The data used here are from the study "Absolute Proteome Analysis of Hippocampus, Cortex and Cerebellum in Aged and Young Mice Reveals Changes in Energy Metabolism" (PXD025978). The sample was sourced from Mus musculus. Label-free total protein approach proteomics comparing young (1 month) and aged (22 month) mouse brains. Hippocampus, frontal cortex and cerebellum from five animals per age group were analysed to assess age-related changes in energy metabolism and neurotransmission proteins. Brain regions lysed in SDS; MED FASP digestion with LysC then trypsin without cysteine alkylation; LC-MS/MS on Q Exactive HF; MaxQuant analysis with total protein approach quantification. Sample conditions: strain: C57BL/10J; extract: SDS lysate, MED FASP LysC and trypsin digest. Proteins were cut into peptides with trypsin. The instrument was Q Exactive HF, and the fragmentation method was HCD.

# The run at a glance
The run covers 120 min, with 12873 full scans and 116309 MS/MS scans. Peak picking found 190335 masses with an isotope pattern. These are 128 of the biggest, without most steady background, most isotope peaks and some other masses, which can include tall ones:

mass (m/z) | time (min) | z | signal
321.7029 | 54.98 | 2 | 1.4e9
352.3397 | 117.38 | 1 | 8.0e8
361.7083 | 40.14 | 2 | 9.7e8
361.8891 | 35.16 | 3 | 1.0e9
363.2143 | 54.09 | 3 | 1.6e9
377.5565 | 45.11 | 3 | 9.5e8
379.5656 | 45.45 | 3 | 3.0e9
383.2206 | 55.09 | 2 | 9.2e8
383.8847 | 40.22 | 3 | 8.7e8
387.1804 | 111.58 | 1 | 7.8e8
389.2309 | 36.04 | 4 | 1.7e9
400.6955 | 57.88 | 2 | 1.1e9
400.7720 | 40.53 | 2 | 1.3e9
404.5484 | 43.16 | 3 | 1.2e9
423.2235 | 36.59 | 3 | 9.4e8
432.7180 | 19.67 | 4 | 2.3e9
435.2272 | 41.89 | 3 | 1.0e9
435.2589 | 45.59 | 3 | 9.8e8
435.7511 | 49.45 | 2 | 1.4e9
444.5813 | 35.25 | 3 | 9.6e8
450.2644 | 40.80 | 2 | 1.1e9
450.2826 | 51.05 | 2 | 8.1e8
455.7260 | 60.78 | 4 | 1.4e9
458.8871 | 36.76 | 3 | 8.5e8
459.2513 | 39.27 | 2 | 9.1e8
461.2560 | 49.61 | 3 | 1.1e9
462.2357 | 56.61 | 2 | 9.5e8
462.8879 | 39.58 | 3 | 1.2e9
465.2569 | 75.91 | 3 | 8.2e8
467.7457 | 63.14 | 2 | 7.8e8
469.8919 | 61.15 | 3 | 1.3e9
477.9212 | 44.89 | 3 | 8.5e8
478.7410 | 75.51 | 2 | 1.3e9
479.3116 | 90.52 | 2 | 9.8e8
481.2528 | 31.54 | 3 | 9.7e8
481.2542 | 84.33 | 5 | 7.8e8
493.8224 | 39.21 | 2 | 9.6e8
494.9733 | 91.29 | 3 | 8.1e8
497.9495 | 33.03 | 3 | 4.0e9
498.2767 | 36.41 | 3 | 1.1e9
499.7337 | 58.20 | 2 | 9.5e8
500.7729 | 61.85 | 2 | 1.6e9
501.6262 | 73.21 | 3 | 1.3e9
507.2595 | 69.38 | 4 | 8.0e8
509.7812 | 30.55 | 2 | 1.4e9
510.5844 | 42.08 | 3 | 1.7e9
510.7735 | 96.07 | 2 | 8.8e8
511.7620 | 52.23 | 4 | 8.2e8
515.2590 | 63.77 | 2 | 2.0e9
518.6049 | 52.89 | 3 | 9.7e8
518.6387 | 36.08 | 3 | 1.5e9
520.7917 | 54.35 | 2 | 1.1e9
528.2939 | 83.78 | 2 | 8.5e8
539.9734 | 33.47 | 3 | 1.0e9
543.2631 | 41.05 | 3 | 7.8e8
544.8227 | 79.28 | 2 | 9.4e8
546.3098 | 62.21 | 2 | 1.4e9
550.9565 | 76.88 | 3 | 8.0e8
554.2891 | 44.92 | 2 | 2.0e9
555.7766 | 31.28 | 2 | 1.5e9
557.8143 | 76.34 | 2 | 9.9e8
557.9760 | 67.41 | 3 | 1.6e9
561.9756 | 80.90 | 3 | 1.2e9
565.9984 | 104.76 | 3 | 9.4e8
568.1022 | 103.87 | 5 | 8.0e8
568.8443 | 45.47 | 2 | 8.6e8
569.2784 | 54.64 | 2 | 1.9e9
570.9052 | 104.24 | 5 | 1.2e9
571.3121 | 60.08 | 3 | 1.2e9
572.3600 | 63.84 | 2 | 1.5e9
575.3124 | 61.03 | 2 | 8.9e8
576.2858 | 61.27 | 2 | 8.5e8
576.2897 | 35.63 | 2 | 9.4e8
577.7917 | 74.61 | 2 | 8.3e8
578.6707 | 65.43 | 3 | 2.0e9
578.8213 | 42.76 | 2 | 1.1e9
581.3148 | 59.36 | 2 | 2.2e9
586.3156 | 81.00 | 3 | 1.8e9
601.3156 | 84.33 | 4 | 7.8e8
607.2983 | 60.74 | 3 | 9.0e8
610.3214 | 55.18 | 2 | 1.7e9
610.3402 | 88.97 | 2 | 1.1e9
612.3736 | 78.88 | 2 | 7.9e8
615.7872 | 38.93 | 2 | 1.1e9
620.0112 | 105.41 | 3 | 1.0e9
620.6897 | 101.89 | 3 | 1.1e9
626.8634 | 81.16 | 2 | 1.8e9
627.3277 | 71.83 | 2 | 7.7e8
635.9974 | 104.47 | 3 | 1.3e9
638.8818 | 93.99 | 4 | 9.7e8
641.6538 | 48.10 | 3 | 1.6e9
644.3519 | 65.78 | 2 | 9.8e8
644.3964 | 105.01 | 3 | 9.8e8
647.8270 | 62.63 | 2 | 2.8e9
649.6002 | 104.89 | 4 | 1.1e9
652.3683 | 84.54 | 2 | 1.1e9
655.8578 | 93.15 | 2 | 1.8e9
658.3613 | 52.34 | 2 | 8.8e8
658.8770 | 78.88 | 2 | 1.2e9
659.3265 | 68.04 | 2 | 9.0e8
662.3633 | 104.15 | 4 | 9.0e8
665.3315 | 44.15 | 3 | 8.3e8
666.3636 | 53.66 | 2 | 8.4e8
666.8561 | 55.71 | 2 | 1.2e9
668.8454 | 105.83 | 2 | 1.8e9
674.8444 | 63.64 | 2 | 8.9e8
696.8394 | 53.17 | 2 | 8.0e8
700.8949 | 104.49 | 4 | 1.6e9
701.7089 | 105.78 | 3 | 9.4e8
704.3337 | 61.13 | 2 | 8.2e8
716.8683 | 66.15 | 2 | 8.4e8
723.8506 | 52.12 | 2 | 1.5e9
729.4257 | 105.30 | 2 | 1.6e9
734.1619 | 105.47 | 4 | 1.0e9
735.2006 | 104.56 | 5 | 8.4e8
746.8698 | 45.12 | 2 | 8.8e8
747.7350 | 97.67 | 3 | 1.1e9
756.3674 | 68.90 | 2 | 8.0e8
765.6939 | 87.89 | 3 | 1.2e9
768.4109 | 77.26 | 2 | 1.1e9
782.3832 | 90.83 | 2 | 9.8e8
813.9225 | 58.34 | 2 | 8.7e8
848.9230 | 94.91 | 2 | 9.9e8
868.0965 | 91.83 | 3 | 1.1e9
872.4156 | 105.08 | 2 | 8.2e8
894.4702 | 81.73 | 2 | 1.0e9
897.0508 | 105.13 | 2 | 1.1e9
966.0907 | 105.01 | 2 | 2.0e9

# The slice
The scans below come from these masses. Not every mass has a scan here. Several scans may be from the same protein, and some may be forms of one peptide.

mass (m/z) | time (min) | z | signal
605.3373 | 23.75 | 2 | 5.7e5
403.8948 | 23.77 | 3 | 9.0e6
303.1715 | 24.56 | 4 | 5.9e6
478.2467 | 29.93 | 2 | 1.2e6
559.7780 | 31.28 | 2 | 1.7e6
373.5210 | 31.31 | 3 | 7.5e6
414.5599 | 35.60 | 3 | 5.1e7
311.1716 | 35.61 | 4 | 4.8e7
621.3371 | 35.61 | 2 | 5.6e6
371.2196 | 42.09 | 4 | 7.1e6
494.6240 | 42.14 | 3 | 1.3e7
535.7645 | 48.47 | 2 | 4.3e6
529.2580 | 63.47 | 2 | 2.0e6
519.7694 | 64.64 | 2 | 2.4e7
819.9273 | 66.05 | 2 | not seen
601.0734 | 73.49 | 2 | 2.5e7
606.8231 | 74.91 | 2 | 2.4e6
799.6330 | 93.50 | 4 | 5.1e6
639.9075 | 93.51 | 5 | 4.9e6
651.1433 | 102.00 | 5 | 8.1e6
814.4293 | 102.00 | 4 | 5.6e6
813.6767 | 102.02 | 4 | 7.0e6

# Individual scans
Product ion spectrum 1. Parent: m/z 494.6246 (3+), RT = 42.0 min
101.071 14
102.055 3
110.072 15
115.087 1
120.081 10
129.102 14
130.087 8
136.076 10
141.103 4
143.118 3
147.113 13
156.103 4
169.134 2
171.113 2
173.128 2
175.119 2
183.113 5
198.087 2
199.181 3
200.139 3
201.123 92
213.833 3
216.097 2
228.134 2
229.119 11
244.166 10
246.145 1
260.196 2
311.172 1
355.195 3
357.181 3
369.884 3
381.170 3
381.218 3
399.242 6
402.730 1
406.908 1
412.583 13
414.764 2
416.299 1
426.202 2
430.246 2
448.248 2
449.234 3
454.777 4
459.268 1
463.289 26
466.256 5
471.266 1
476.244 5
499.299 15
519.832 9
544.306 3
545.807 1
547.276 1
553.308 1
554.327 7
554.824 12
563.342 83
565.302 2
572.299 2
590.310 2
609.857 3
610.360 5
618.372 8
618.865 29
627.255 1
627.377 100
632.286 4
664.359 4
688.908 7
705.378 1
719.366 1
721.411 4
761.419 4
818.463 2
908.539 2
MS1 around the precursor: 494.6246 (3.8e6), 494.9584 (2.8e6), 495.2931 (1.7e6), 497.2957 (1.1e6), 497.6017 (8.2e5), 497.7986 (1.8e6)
Peak annotations: 101.071 imm(Q), 129.102 y(1)-H2O, 130.087 y(1)-NH3, 147.113 y(1), 198.087 int(QS-H2O), 200.139 y(3)-NH3++, 201.123 a(2), 216.097 int(QS), 229.119 b(2), 357.181 b(3), 414.764 y(7)++, 416.299 y(3), 426.202 b(4)-H2O, 454.777 y(8)-NH3++, 463.289 y(8)++, 519.832 y(9)++, 563.342 y(10)++, 618.372 y(11)-H2O++, 618.865 y(11)-NH3++, 627.377 y(11)++, 908.539 y(8)-NH3
Proposed peptide: DIQSLPRNAALRK
Probability correct: 99%
Protein: EH domain-containing protein 3 (Ehd3, Q9QXY6) (or a close relative)

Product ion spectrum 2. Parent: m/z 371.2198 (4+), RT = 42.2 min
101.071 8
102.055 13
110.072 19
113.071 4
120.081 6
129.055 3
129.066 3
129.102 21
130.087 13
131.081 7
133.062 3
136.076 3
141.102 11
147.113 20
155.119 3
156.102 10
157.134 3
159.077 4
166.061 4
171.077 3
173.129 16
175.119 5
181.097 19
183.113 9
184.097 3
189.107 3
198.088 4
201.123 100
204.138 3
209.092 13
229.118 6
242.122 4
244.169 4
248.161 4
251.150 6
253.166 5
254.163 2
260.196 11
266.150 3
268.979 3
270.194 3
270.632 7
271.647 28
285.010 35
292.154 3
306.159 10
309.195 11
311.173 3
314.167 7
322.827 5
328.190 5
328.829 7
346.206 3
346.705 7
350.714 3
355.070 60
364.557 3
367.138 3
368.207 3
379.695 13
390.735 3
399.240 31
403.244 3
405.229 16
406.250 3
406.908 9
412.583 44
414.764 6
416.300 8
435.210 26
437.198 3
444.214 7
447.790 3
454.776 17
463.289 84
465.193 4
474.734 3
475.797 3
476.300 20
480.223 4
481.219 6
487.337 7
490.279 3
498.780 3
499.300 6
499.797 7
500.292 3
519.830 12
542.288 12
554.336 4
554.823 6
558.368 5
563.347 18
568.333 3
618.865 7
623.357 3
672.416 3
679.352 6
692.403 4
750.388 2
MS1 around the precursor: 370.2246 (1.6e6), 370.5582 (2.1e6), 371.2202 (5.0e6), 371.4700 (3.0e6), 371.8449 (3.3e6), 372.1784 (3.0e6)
Same neutral mass as scan 1, in a different charge state and at about the same time. Recurring here: that scan's b(2), y(1), y(3), y(7)++, y(8)++, y(9)++ and y(10)++.
Peak annotations: 101.071 imm(Q), 129.102 y(1)-H2O, 130.087 y(1)-NH3, 147.113 y(1), 201.123 a(2), 229.118 b(2), 244.169 y(4)++, 309.195 y(8)+++, 368.207 int(PRN), 406.250 y(7)-NH3++, 414.764 y(7)++, 416.300 y(3), 444.214 b(4), 454.776 y(8)-NH3++, 463.289 y(8)++, 487.337 y(4), 519.830 y(9)++, 554.336 y(10)-H2O++, 558.368 y(5), 563.347 y(10)++, 618.865 y(11)-NH3++, 672.416 y(6)
Proposed peptide: DIQSLPRNAALRK
Probability correct: 99%
Protein: EH domain-containing protein 3 (Ehd3, Q9QXY6) (or a close relative)

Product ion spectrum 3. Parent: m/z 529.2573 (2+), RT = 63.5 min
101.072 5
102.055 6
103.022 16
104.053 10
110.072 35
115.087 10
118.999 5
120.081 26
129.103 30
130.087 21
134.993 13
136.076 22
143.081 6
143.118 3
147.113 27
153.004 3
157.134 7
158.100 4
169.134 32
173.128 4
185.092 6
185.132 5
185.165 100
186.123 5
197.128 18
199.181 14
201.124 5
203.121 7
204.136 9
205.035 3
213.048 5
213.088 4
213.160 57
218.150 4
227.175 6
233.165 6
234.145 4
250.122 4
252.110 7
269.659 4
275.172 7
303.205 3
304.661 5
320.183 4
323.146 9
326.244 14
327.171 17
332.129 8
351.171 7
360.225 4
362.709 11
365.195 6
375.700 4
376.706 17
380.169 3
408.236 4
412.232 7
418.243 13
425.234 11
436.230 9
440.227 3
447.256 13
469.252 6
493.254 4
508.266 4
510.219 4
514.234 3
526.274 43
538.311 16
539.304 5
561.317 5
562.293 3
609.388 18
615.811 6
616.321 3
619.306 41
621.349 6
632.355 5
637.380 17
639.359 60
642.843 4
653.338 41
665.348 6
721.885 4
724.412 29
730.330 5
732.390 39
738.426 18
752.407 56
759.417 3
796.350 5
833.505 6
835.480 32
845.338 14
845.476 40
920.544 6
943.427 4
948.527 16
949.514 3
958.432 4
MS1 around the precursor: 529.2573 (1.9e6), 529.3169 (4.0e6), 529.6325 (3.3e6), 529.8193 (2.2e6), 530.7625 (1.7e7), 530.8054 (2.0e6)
Peak annotations: 129.103 y(1)-H2O, 130.087 y(1)-NH3, 136.076 imm(Y), 147.113 y(1), 185.165 a(2), 213.160 b(2), 250.122 y(2), 332.129 int(IDC), 351.171 y(3), 514.234 y(4), 526.274 b(5)-H2O, 730.330 y(6), 958.432 y(8)
Proposed peptide: VIDCLYTCK
Probability correct: 99%
Protein: Calsyntenin-1 (Clstn1, Q9EPL2)
Probable second peptide in the scan: VIILGDSGVGK, charge 2, m/z 529.32; its peaks: 204.136 y(2), 303.205 y(3), 326.244 b(3), 360.225 y(4), 447.256 y(5), 619.306 y(7), 732.390 y(8), 845.476 y(9)

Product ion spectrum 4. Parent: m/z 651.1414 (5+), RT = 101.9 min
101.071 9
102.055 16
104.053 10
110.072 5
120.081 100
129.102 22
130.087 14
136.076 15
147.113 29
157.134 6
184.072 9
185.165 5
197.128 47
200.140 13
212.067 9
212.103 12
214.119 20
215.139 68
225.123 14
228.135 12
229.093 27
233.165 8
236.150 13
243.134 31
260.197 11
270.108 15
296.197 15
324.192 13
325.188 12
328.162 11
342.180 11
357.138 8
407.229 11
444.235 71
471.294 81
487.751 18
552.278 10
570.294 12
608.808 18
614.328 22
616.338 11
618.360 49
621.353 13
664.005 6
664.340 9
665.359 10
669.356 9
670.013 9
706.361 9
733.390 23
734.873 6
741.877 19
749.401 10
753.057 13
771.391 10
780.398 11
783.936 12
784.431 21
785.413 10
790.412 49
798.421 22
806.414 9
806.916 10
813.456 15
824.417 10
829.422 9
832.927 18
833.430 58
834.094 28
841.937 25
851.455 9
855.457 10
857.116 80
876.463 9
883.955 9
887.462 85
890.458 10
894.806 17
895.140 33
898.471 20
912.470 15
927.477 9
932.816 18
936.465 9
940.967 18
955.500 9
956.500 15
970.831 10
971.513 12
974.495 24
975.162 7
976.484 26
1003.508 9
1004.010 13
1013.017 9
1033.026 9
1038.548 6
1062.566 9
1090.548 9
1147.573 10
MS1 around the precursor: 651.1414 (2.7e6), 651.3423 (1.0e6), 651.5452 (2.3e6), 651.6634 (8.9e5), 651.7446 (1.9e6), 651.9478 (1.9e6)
Peak annotations: 101.071 imm(Q), 102.055 a(1), 110.072 imm(H), 120.081 imm(F), 129.102 y(1)-H2O, 130.087 y(1)-NH3, 136.076 imm(Y), 147.113 y(1), 200.140 int(NL-CO), 212.103 int(PN), 214.119 int(VN), 215.139 a(2), 225.123 b(2)-H2O, 228.135 int(NL), 229.093 int(NN), 236.150 y(4)++, 243.134 b(2), 260.197 y(2), 270.108 int(PGD), 324.192 b(3)-H2O, 325.188 int(PNL), 328.162 int(VNN), 357.138 int(SPGD), 444.235 y(8)++, 471.294 y(4), 487.751 y(9)++, 552.278 b(5)-H2O, 570.294 b(5), 618.360 y(5), 665.359 b(6)-H2O, 733.390 y(6), 790.412 y(7), 833.430 y(21)+++, 857.116 y(22)+++, 887.462 y(8), 894.806 y(23)+++, 895.140 y(23)+++ iso1, 932.816 y(24)+++, 970.831 y(25)+++, 974.495 y(9)
Proposed peptide: ELVNNLAEIYGRIEREHQISPGDFPNLK
Probability correct: 99%
Protein: EH domain-containing protein 3 (Ehd3, Q9QXY6)

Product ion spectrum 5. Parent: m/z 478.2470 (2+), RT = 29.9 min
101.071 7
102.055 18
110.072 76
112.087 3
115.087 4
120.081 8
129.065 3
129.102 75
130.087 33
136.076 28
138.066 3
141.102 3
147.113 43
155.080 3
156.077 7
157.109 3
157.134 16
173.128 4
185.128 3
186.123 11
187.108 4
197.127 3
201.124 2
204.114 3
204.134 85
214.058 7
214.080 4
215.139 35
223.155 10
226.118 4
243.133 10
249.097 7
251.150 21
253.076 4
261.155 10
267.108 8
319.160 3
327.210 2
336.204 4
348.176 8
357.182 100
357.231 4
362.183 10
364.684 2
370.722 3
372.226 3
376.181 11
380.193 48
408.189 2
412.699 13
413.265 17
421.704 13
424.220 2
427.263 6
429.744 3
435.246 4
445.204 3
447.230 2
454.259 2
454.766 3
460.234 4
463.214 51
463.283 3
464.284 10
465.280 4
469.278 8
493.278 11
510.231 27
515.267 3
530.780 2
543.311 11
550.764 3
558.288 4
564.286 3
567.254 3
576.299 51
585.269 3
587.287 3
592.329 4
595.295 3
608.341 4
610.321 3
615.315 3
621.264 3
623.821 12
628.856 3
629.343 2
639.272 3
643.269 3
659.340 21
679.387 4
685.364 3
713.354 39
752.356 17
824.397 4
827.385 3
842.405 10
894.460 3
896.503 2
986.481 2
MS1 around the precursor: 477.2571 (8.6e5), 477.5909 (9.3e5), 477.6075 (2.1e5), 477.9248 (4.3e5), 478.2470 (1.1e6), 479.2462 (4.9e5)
Peak annotations: 102.055 imm(E), 110.072 imm(H), 129.102 y(1)-H2O, 130.087 y(1)-NH3, 147.113 y(1), 173.128 int(LS-CO), 186.123 y(2)-H2O, 187.108 y(2)-NH3, 201.124 int(LS), 204.134 y(2), 215.139 a(2), 223.155 int(HL-CO), 243.133 b(2), 249.097 int(EH-H2O), 251.150 int(HL), 267.108 int(EH), 319.160 y(3), 348.176 y(7)-H2O++, 357.182 y(7)++, 362.183 b(3)-H2O, 376.181 y(4), 380.193 b(3), 412.699 y(8)-H2O++, 421.704 y(8)++, 445.204 y(5)-H2O, 463.214 y(5), 465.280 a(4), 493.278 b(4), 558.288 y(6)-H2O, 576.299 y(6), 713.354 y(7), 752.356 b(7), 824.397 y(8)-H2O, 842.405 y(8)
Proposed peptide: LEHLSGDGK
Probability correct: 99%
Protein: ATP-dependent 6-phosphofructokinase, platelet type (Pfkp, Q9WUA3)

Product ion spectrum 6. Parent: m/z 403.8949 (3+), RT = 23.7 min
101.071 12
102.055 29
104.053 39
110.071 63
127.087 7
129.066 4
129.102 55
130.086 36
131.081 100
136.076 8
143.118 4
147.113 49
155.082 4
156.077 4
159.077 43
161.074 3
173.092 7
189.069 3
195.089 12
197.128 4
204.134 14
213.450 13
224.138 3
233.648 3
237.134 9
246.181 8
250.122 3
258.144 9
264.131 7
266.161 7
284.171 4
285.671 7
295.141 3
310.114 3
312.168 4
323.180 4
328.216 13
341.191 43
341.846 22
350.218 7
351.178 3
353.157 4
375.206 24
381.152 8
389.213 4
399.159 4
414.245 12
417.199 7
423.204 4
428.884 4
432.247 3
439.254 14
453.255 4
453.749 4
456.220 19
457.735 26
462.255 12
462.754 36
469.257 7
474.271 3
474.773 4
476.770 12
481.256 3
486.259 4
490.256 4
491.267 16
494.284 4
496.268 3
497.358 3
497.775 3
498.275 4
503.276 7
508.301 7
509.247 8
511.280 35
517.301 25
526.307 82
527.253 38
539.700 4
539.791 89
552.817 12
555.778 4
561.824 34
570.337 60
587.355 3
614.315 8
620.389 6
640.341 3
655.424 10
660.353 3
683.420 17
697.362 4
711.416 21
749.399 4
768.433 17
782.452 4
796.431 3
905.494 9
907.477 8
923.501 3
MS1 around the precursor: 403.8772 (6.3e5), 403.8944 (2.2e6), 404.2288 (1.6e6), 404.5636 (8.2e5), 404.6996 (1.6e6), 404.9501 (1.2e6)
Peak annotations: 110.071 imm(H), 129.102 y(1)-H2O, 130.086 y(1)-NH3, 131.081 a(2), 147.113 y(1), 159.077 b(2), 195.089 int(GH), 258.144 b(3), 264.131 y(5)++, 266.161 y(2)-H2O, 284.171 y(2), 285.671 b(6)++, 310.114 int(DGH), 323.180 y(3)-H2O, 341.191 y(3), 381.152 int(ADGH), 414.245 b(4), 456.220 y(4), 476.770 y(9)++, 509.247 y(5)-H2O, 517.301 y(10)-H2O++, 526.307 y(10)++, 527.253 y(5), 552.817 y(11)-H2O++, 561.824 y(11)++, 570.337 b(6), 640.341 y(6), 655.424 a(7), 683.420 b(7), 697.362 y(7), 796.431 y(8)
Proposed peptide: SAVRVGIADGHK
Probability correct: 99%
Protein: ATP-dependent 6-phosphofructokinase, platelet type (Pfkp, Q9WUA3)

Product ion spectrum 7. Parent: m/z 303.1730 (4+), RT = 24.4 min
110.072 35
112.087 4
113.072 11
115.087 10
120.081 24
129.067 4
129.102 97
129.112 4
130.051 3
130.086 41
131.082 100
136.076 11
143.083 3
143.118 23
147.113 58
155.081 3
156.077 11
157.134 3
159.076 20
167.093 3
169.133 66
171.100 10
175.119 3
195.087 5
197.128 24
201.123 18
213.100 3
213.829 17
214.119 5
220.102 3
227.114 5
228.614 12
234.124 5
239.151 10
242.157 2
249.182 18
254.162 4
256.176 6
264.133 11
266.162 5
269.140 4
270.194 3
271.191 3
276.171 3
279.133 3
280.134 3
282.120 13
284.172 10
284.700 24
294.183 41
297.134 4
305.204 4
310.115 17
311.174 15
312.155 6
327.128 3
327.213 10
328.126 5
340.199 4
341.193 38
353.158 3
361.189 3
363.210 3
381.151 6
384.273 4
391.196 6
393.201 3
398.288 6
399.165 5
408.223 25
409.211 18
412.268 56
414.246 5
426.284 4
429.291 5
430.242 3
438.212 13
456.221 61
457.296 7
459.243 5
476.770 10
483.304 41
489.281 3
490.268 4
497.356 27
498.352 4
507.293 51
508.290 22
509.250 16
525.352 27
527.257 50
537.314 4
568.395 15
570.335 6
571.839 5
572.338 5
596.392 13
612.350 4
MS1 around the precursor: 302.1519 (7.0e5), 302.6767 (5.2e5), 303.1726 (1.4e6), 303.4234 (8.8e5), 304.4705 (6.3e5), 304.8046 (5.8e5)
Same neutral mass as scan 6, in a different charge state. Shared peaks include that scan's b(6), y(1), y(2), y(3), y(4), y(5), y(5)++ and y(9)++.
Peak annotations: 110.072 imm(H), 112.087 imm(R-NH3), 129.102 y(1)-H2O, 129.112 imm(R), 130.086 y(1)-NH3, 131.082 a(2), 147.113 y(1), 159.076 b(2), 171.100 y(3)++, 214.119 y(6)+++, 220.102 y(4)-NH3++, 228.614 y(4)++, 264.133 y(5)++, 266.162 y(2)-H2O, 284.172 y(2), 310.115 int(DGH), 327.213 int(AVR), 341.193 y(3), 381.151 int(ADGH), 412.268 int(VRVG), 414.246 b(4), 426.284 int(AVRV), 438.212 y(4)-H2O, 456.221 y(4), 476.770 y(9)++, 509.250 y(5)-H2O, 527.257 y(5), 570.335 b(6)
Proposed peptide: SAVRVGIADGHK
Probability correct: 99%
Protein: ATP-dependent 6-phosphofructokinase, platelet type (Pfkp, Q9WUA3)

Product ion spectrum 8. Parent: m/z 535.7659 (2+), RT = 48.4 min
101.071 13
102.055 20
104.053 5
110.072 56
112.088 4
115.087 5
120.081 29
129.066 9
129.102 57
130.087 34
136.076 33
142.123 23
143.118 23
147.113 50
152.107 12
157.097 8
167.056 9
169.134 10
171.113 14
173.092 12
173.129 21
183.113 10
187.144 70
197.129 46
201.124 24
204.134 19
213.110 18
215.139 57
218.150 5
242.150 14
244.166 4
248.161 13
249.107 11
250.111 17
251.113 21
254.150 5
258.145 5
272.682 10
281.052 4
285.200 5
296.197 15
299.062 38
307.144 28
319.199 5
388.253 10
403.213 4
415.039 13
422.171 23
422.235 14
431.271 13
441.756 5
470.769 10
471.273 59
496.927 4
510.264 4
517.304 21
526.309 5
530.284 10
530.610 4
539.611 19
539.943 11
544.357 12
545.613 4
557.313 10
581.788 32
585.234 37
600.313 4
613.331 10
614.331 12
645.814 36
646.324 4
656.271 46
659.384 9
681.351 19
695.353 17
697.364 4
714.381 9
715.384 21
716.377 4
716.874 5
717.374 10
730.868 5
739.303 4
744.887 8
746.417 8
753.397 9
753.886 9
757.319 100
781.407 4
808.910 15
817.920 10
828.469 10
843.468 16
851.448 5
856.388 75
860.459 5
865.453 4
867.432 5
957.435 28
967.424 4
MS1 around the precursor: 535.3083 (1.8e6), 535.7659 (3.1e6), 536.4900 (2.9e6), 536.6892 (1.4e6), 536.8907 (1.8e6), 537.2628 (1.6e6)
Peak annotations: 129.102 y(1)-H2O, 130.087 y(1)-NH3, 136.076 imm(Y), 147.113 y(1), 187.144 a(2), 197.129 b(2)-H2O, 204.134 y(2), 215.139 b(2), 296.197 b(3)-H2O, 307.144 y(3), 422.171 y(4), 585.234 y(5), 656.271 y(6), 739.303 y(7)-H2O, 757.319 y(7), 856.388 y(8), 957.435 y(9)
Proposed peptide: LTVTAYDCGK
Probability correct: 99%
Protein: Calsyntenin-1 (Clstn1, Q9EPL2)

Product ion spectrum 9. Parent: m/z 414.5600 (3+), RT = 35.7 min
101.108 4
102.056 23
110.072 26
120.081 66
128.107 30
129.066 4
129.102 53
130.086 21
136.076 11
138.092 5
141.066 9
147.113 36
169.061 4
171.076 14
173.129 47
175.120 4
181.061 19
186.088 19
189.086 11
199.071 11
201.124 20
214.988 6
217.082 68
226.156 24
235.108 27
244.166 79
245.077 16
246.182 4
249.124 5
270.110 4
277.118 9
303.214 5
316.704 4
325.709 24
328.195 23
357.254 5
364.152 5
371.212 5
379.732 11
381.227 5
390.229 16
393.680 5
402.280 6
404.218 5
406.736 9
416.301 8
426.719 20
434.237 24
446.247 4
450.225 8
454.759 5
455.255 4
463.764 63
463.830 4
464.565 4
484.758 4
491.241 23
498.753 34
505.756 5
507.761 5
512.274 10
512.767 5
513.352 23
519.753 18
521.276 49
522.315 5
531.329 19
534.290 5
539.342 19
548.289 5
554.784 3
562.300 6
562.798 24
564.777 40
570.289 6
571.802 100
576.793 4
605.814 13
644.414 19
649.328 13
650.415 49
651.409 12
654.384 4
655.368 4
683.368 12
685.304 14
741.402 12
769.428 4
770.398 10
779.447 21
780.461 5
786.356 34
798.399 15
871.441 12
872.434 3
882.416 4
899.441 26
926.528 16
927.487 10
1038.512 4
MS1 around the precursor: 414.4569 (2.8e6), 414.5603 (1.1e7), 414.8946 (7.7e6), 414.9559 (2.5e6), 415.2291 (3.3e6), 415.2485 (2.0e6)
Peak annotations: 101.108 imm(K), 102.056 imm(E), 110.072 imm(H), 120.081 imm(F), 129.102 y(1)-H2O, 130.086 y(1)-NH3, 147.113 y(1), 173.129 a(2), 189.086 int(TD-CO), 199.071 int(TD-H2O), 201.124 b(2), 217.082 int(TD), 226.156 y(2)-H2O, 244.166 y(2), 249.124 int(FE-CO), 277.118 int(FE), 325.709 y(5)++, 357.254 y(3), 364.152 int(TDF), 381.227 y(6)-H2O++, 390.229 y(6)++, 454.759 y(7)-H2O++, 455.255 y(7)-NH3++, 463.764 y(7)++, 491.241 b(8)-NH3++, 512.274 y(8)-H2O++, 512.767 y(8)-NH3++, 513.352 y(4), 521.276 y(8)++, 548.289 b(9)++, 562.798 y(9)-H2O++, 571.802 y(9)++, 650.415 y(5), 779.447 y(6), 926.528 y(7)
Proposed peptide: VTDFEHRIPK
Probability correct: 99%
Protein: ATP-dependent 6-phosphofructokinase, platelet type (Pfkp, Q9WUA3)

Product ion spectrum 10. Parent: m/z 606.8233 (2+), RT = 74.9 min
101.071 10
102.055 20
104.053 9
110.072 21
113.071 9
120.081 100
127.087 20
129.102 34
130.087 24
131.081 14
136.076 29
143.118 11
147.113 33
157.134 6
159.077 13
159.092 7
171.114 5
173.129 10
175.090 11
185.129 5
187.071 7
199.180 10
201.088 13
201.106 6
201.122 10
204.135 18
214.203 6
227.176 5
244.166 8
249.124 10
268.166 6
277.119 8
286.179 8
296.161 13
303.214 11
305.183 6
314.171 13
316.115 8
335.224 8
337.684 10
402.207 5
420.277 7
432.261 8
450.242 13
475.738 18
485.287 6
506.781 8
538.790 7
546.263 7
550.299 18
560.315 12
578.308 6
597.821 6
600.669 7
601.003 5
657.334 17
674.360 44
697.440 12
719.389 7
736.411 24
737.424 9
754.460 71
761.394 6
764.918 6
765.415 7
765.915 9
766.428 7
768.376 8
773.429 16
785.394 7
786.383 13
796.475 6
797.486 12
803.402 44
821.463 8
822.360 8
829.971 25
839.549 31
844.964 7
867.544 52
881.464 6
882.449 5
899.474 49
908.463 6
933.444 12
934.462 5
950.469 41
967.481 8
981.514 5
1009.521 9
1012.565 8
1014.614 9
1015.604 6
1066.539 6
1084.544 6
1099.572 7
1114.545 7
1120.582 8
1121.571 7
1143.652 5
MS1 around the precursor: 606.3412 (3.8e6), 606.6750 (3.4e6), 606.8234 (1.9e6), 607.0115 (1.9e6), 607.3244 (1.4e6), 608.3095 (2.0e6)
Peak annotations: 101.071 imm(Q), 120.081 imm(F), 129.102 y(1)-H2O, 130.087 y(1)-NH3, 136.076 imm(Y), 147.113 y(1), 201.088 b(2), 204.135 y(2), 286.179 a(3), 296.161 b(3)-H2O, 305.183 y(3), 314.171 b(3), 450.242 y(7)++, 506.781 y(8)++, 550.299 y(9)++, 597.821 prec-H2O++, 719.389 y(6)-NH3, 736.411 y(6), 761.394 b(6), 881.464 y(7)-H2O, 882.449 y(7)-NH3, 899.474 y(7), 908.463 b(7), 981.514 a(8), 1009.521 b(8), 1012.565 y(8), 1066.539 b(9)
Proposed peptide: (+42.01)-ASLYQRFTGK
Probability correct: 99%
Protein: A-type potassium channel modulatory protein DPP6 (Dpp6, E9PWX1)
Probable second peptide in the scan: GTLGRLVGIFENQERK, charge 3, m/z 606.34; its peaks: 159.077 b(2), 303.214 y(2), 485.287 b(5), 560.315 y(4), 674.360 y(5), 697.440 b(7), 754.460 b(8), 803.402 y(6), 867.544 b(9), 950.469 y(7), 1014.614 b(10), 1120.582 y(9), 1143.652 b(11)

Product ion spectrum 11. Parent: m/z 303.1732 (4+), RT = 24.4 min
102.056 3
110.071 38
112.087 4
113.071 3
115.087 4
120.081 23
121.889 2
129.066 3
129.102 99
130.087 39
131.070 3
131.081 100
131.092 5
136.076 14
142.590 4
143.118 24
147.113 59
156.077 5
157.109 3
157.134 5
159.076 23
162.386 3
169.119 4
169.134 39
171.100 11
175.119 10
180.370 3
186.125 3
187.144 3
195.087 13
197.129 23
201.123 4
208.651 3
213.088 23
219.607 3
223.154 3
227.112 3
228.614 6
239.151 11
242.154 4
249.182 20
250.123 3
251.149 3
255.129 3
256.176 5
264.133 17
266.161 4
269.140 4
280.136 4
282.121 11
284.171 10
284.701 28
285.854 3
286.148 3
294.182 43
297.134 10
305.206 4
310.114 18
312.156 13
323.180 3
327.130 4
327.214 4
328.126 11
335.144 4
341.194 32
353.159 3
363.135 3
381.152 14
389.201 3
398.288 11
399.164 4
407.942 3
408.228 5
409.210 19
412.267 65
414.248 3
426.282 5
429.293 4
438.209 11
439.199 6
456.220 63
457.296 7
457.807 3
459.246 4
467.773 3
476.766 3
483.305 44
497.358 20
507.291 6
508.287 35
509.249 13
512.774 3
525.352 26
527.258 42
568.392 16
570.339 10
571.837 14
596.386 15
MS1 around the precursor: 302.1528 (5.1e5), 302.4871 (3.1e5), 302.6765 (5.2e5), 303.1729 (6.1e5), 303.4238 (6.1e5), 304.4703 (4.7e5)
Same precursor as scan 7 and at about the same time. The peaks in common include that scan's y(2), y(3), y(3)++, y(4), y(4)++, y(5), y(5)++ and y(9)++.
Peak annotations: 110.071 imm(H), 112.087 imm(R-NH3), 129.102 y(1)-H2O, 130.087 y(1)-NH3, 131.081 a(2), 131.092 y(1)-NH3 iso1, 142.590 y(2)++, 147.113 y(1), 159.076 b(2), 171.100 y(3)++, 219.607 y(4)-H2O++, 228.614 y(4)++, 255.129 y(5)-H2O++, 264.133 y(5)++, 266.161 y(2)-H2O, 284.171 y(2), 310.114 int(DGH), 323.180 y(3)-H2O, 327.214 int(AVR), 341.194 y(3), 381.152 int(ADGH), 412.267 int(VRVG), 414.248 b(4), 426.282 int(AVRV), 438.209 y(4)-H2O, 439.199 y(4)-NH3, 456.220 y(4), 476.766 y(9)++, 509.249 y(5)-H2O, 527.258 y(5), 570.339 b(6)
Proposed peptide: SAVRVGIADGHK
Probability correct: 99%
Protein: ATP-dependent 6-phosphofructokinase, platelet type (Pfkp, Q9WUA3)

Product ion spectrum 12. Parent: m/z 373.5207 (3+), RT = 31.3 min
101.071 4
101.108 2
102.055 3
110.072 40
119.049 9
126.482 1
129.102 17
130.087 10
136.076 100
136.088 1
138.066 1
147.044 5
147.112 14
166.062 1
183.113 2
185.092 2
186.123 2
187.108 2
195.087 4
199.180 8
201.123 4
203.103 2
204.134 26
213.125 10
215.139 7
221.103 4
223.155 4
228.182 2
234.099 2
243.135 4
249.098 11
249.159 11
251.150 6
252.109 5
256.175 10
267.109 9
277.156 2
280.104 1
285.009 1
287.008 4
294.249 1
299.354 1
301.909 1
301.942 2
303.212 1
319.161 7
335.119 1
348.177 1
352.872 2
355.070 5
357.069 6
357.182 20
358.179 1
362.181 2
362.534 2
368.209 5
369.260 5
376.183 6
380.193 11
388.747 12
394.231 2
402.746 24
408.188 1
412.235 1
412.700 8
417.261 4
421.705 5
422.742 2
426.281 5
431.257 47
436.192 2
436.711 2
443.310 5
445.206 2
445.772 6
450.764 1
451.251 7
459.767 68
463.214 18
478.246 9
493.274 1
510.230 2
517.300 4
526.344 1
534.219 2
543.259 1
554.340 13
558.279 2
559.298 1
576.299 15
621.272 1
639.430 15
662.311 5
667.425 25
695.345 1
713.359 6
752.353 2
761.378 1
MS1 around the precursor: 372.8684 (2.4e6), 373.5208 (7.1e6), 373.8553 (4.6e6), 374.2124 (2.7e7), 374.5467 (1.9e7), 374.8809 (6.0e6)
Against scan 5, the neutral mass is about 163.06 Da heavier. Recurring here: that scan's y(2), y(3), y(4), y(5), y(6), y(7), y(7)++ and y(8)++. Moved by the same mass: that scan's b(3) to 543.259 (b(4) here).
Peak annotations: 101.108 imm(K), 102.055 imm(E), 110.072 imm(H), 129.102 y(1)-H2O, 130.087 y(1)-NH3, 136.076 imm(Y), 147.112 y(1), 183.113 int(LS-H2O), 186.123 y(2)-H2O, 187.108 y(2)-NH3, 201.123 int(LS), 204.134 y(2), 215.139 int(LE-CO), 223.155 int(HL-CO), 243.135 int(LE), 249.098 int(EH-H2O), 249.159 a(2), 251.150 int(HL), 267.109 int(EH), 277.156 b(2), 319.161 y(3), 348.177 y(7)-H2O++, 357.182 y(7)++, 362.181 int(LEH-H2O), 376.183 y(4), 380.193 int(LEH), 412.700 y(8)-H2O++, 421.705 y(8)++, 445.206 y(5)-H2O, 463.214 y(5), 478.246 y(9)++, 493.274 int(LEHL), 543.259 b(4), 576.299 y(6), 695.345 y(7)-H2O, 713.359 y(7)
Proposed peptide: YLEHLSGDGK
Probability correct: 99%
Protein: ATP-dependent 6-phosphofructokinase, platelet type (Pfkp, Q9WUA3)

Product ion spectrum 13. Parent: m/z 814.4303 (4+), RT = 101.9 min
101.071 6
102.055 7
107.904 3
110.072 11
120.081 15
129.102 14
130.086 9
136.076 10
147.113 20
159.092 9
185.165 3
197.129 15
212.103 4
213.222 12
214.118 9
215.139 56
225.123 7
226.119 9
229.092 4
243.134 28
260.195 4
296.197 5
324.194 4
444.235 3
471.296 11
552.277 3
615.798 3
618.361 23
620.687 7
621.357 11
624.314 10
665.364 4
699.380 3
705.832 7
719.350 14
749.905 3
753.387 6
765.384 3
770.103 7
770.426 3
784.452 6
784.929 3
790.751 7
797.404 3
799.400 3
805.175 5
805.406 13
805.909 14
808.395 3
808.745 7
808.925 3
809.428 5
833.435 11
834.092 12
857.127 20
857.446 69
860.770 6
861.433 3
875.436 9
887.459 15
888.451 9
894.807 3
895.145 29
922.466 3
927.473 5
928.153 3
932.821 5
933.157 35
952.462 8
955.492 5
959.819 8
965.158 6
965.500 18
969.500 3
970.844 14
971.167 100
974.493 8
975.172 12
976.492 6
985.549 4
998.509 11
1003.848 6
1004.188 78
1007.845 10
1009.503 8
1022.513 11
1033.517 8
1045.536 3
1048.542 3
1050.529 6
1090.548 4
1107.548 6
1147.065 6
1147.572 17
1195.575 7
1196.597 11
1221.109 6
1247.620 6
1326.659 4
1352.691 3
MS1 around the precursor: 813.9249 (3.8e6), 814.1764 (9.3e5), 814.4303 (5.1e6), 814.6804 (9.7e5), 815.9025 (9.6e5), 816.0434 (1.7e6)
Peak annotations: 101.071 imm(Q), 102.055 a(1), 110.072 imm(H), 120.081 imm(F), 129.102 y(1)-H2O, 130.086 y(1)-NH3, 136.076 imm(Y), 147.113 y(1), 215.139 a(2), 225.123 b(2)-H2O, 243.134 b(2), 260.195 y(2), 324.194 b(3)-H2O, 444.235 y(8)++, 471.296 y(4), 552.277 b(5)-H2O, 618.361 y(5), 665.364 b(6)-H2O, 799.400 b(14)-NH3++, 809.428 prec-NH3++++, 833.435 y(21)+++, 857.127 y(22)+++, 875.436 y(15)-NH3++, 887.459 y(8), 894.807 y(23)+++, 895.145 y(23)+++ iso1, 932.821 y(24)+++, 933.157 y(24)+++ iso1, 970.844 y(25)+++, 974.493 y(9), 1003.848 y(26)+++, 1004.188 y(26)+++ iso1, 1352.691 y(12)
Proposed peptide: ELVNNLAEIYGRIEREHQISPGDFPNLK selected as M+3
Probability correct: 90%
Protein: EH domain-containing protein 3 (Ehd3, Q9QXY6)

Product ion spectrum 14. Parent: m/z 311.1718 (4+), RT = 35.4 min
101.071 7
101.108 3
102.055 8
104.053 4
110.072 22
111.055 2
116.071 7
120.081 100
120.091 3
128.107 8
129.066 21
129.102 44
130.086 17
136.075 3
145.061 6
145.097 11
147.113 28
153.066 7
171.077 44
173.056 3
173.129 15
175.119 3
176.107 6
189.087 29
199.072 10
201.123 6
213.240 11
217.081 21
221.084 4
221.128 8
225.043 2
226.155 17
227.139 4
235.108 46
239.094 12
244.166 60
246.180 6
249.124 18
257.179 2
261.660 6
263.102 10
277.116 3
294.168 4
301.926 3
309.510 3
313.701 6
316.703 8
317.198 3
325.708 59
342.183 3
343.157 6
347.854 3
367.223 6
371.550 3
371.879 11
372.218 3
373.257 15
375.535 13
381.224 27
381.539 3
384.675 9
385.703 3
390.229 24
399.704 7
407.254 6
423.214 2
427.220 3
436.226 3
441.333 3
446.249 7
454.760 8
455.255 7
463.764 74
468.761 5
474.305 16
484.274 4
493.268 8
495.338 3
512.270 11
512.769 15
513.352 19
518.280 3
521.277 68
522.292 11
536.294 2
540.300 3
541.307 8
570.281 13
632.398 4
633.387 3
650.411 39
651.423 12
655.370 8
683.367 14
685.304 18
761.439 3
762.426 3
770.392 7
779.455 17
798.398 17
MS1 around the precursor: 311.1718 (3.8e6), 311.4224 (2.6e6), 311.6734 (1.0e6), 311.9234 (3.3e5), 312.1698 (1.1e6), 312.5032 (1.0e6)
The same neutral mass as scan 9, in a different charge state and at about the same time. Shared peaks include that scan's y(2), y(4), y(5), y(5)++, y(6), y(6)++, y(7)++ and y(8)++.
Peak annotations: 101.108 imm(K), 102.055 imm(E), 110.072 imm(H), 120.081 imm(F), 129.102 y(1)-H2O, 130.086 y(1)-NH3, 147.113 y(1), 173.129 a(2), 189.087 int(TD-CO), 199.072 int(TD-H2O), 201.123 b(2), 217.081 int(TD), 226.155 y(2)-H2O, 227.139 y(2)-NH3, 235.108 int(DF-CO), 244.166 y(2), 249.124 int(FE-CO), 257.179 y(4)++, 263.102 int(DF), 277.116 int(FE), 294.168 int(HR), 309.510 y(7)+++, 317.198 y(5)-NH3++, 325.708 y(5)++, 347.854 y(8)+++, 381.224 y(6)-H2O++, 381.539 y(9)+++, 390.229 y(6)++, 407.254 int(HRI), 454.760 y(7)-H2O++, 455.255 y(7)-NH3++, 463.764 y(7)++, 495.338 y(4)-H2O, 512.270 y(8)-H2O++, 512.769 y(8)-NH3++, 513.352 y(4), 521.277 y(8)++, 536.294 int(EHRI), 570.281 int(FEHR), 633.387 y(5)-NH3, 650.411 y(5), 761.439 y(6)-H2O, 762.426 y(6)-NH3, 779.455 y(6)
Proposed peptide: VTDFEHRIPK
Probability correct: 99%
Protein: ATP-dependent 6-phosphofructokinase, platelet type (Pfkp, Q9WUA3)

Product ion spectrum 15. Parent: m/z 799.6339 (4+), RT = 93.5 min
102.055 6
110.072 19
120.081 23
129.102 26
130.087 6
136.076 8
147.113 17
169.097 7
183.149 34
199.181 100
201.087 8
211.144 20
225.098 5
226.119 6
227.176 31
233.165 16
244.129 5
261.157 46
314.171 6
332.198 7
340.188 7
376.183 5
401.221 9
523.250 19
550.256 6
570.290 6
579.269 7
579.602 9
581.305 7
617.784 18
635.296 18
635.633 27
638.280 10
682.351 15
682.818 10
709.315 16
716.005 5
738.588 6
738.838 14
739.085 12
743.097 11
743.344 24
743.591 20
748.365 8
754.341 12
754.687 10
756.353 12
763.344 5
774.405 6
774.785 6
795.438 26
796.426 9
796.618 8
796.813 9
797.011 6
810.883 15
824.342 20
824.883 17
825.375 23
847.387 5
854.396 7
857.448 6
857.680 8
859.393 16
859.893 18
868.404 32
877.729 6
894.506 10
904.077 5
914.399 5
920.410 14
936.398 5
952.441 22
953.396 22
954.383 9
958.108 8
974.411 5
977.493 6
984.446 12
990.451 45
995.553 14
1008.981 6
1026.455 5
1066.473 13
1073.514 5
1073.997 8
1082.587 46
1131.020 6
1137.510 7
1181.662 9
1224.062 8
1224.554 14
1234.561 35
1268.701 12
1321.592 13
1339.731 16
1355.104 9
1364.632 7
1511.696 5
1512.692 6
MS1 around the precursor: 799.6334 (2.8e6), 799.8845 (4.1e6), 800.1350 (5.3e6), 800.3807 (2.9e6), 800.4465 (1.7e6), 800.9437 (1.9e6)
Peak annotations: 102.055 imm(E), 110.072 imm(H), 120.081 imm(F), 129.102 y(1)-H2O, 130.087 y(1)-NH3, 136.076 imm(Y), 147.113 y(1), 199.181 a(2), 227.176 b(2), 244.129 y(2)-NH3, 261.157 y(2), 314.171 int(ALE), 340.188 int(PLE), 376.183 y(3), 523.250 y(4), 617.784 y(11)++, 638.280 y(5), 709.315 y(6), 824.342 y(7), 920.410 y(22)+++, 953.396 y(8), 958.108 y(23)+++, 990.451 y(24)+++, 1066.473 y(9), 1137.510 y(10), 1234.561 y(11), 1321.592 y(12)
Proposed peptide: LLPLEEYYRFHEFHSPALEDADFDNK
Probability correct: 99%
Protein: EH domain-containing protein 3 (Ehd3, Q9QXY6)

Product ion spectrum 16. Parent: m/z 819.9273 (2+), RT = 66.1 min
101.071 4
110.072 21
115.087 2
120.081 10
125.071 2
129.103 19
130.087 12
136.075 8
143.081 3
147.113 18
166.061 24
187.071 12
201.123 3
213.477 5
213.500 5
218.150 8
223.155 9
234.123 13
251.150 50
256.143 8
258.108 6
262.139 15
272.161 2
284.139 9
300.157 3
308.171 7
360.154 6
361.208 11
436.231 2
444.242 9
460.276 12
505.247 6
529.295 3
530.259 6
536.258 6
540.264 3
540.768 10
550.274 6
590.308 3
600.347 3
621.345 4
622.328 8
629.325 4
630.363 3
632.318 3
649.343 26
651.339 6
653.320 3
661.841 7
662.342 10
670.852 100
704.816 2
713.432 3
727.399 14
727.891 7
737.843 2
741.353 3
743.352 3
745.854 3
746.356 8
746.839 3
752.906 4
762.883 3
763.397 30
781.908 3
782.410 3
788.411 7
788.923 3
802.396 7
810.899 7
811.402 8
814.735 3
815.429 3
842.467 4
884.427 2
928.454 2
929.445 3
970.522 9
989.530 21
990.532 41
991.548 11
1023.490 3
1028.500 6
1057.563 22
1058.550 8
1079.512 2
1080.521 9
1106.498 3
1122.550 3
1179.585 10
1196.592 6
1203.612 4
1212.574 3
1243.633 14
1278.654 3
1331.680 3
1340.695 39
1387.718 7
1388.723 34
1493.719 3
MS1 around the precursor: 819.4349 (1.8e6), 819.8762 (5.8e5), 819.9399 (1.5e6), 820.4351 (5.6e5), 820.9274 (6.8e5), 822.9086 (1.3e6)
Peak annotations: nothing assigned
Proposed peptide: unknown

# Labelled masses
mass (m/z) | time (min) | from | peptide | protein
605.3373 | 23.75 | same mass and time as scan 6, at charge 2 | SAVRVGIADGHK | Pfkp
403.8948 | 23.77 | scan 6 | SAVRVGIADGHK | Pfkp
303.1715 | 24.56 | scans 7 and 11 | SAVRVGIADGHK | Pfkp
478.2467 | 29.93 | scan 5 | LEHLSGDGK | Pfkp
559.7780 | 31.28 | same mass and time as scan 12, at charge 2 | YLEHLSGDGK | Pfkp
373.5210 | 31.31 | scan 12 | YLEHLSGDGK | Pfkp
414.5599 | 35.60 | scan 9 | VTDFEHRIPK | Pfkp
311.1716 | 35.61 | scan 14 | VTDFEHRIPK | Pfkp
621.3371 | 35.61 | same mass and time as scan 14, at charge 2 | VTDFEHRIPK | Pfkp
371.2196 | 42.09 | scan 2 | DIQSLPRNAALRK | Ehd3 (or a close relative)
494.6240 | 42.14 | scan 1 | DIQSLPRNAALRK | Ehd3 (or a close relative)
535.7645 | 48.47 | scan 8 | LTVTAYDCGK | Clstn1
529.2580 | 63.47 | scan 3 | VIDCLYTCK | Clstn1
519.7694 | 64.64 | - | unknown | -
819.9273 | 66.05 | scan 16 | unknown | -
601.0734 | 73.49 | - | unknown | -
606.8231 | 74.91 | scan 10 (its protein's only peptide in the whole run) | (+42.01)-ASLYQRFTGK | Dpp6 (rests on one peptide)
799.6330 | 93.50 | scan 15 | LLPLEEYYRFHEFHSPALEDADFDNK | Ehd3
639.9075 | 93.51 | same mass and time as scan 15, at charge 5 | LLPLEEYYRFHEFHSPALEDADFDNK | Ehd3
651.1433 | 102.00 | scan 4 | ELVNNLAEIYGRIEREHQISPGDFPNLK | Ehd3
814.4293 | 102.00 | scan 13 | ELVNNLAEIYGRIEREHQISPGDFPNLK selected as M+3 | Ehd3
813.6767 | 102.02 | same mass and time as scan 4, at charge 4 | ELVNNLAEIYGRIEREHQISPGDFPNLK | Ehd3

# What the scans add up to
- Scans 1, 2, 4, 13 and 15: 3 peptides of EH domain-containing protein 3 (Ehd3, Q9QXY6). These scans cover residues 33-58, 281-293 and 330-357 of its 535 residues. 1 of the peptides could also come from a close relative.
- Scans 3 and 8: 2 peptides of Calsyntenin-1 (Clstn1, Q9EPL2). These scans cover residues 235-244 and 554-562 of its 979 residues.
- Scans 5, 6, 7, 9, 11, 12 and 14: 4 peptides of ATP-dependent 6-phosphofructokinase, platelet type (Pfkp, Q9WUA3). These scans cover residues 15-24, 430-441 and 737-746 of its 784 residues.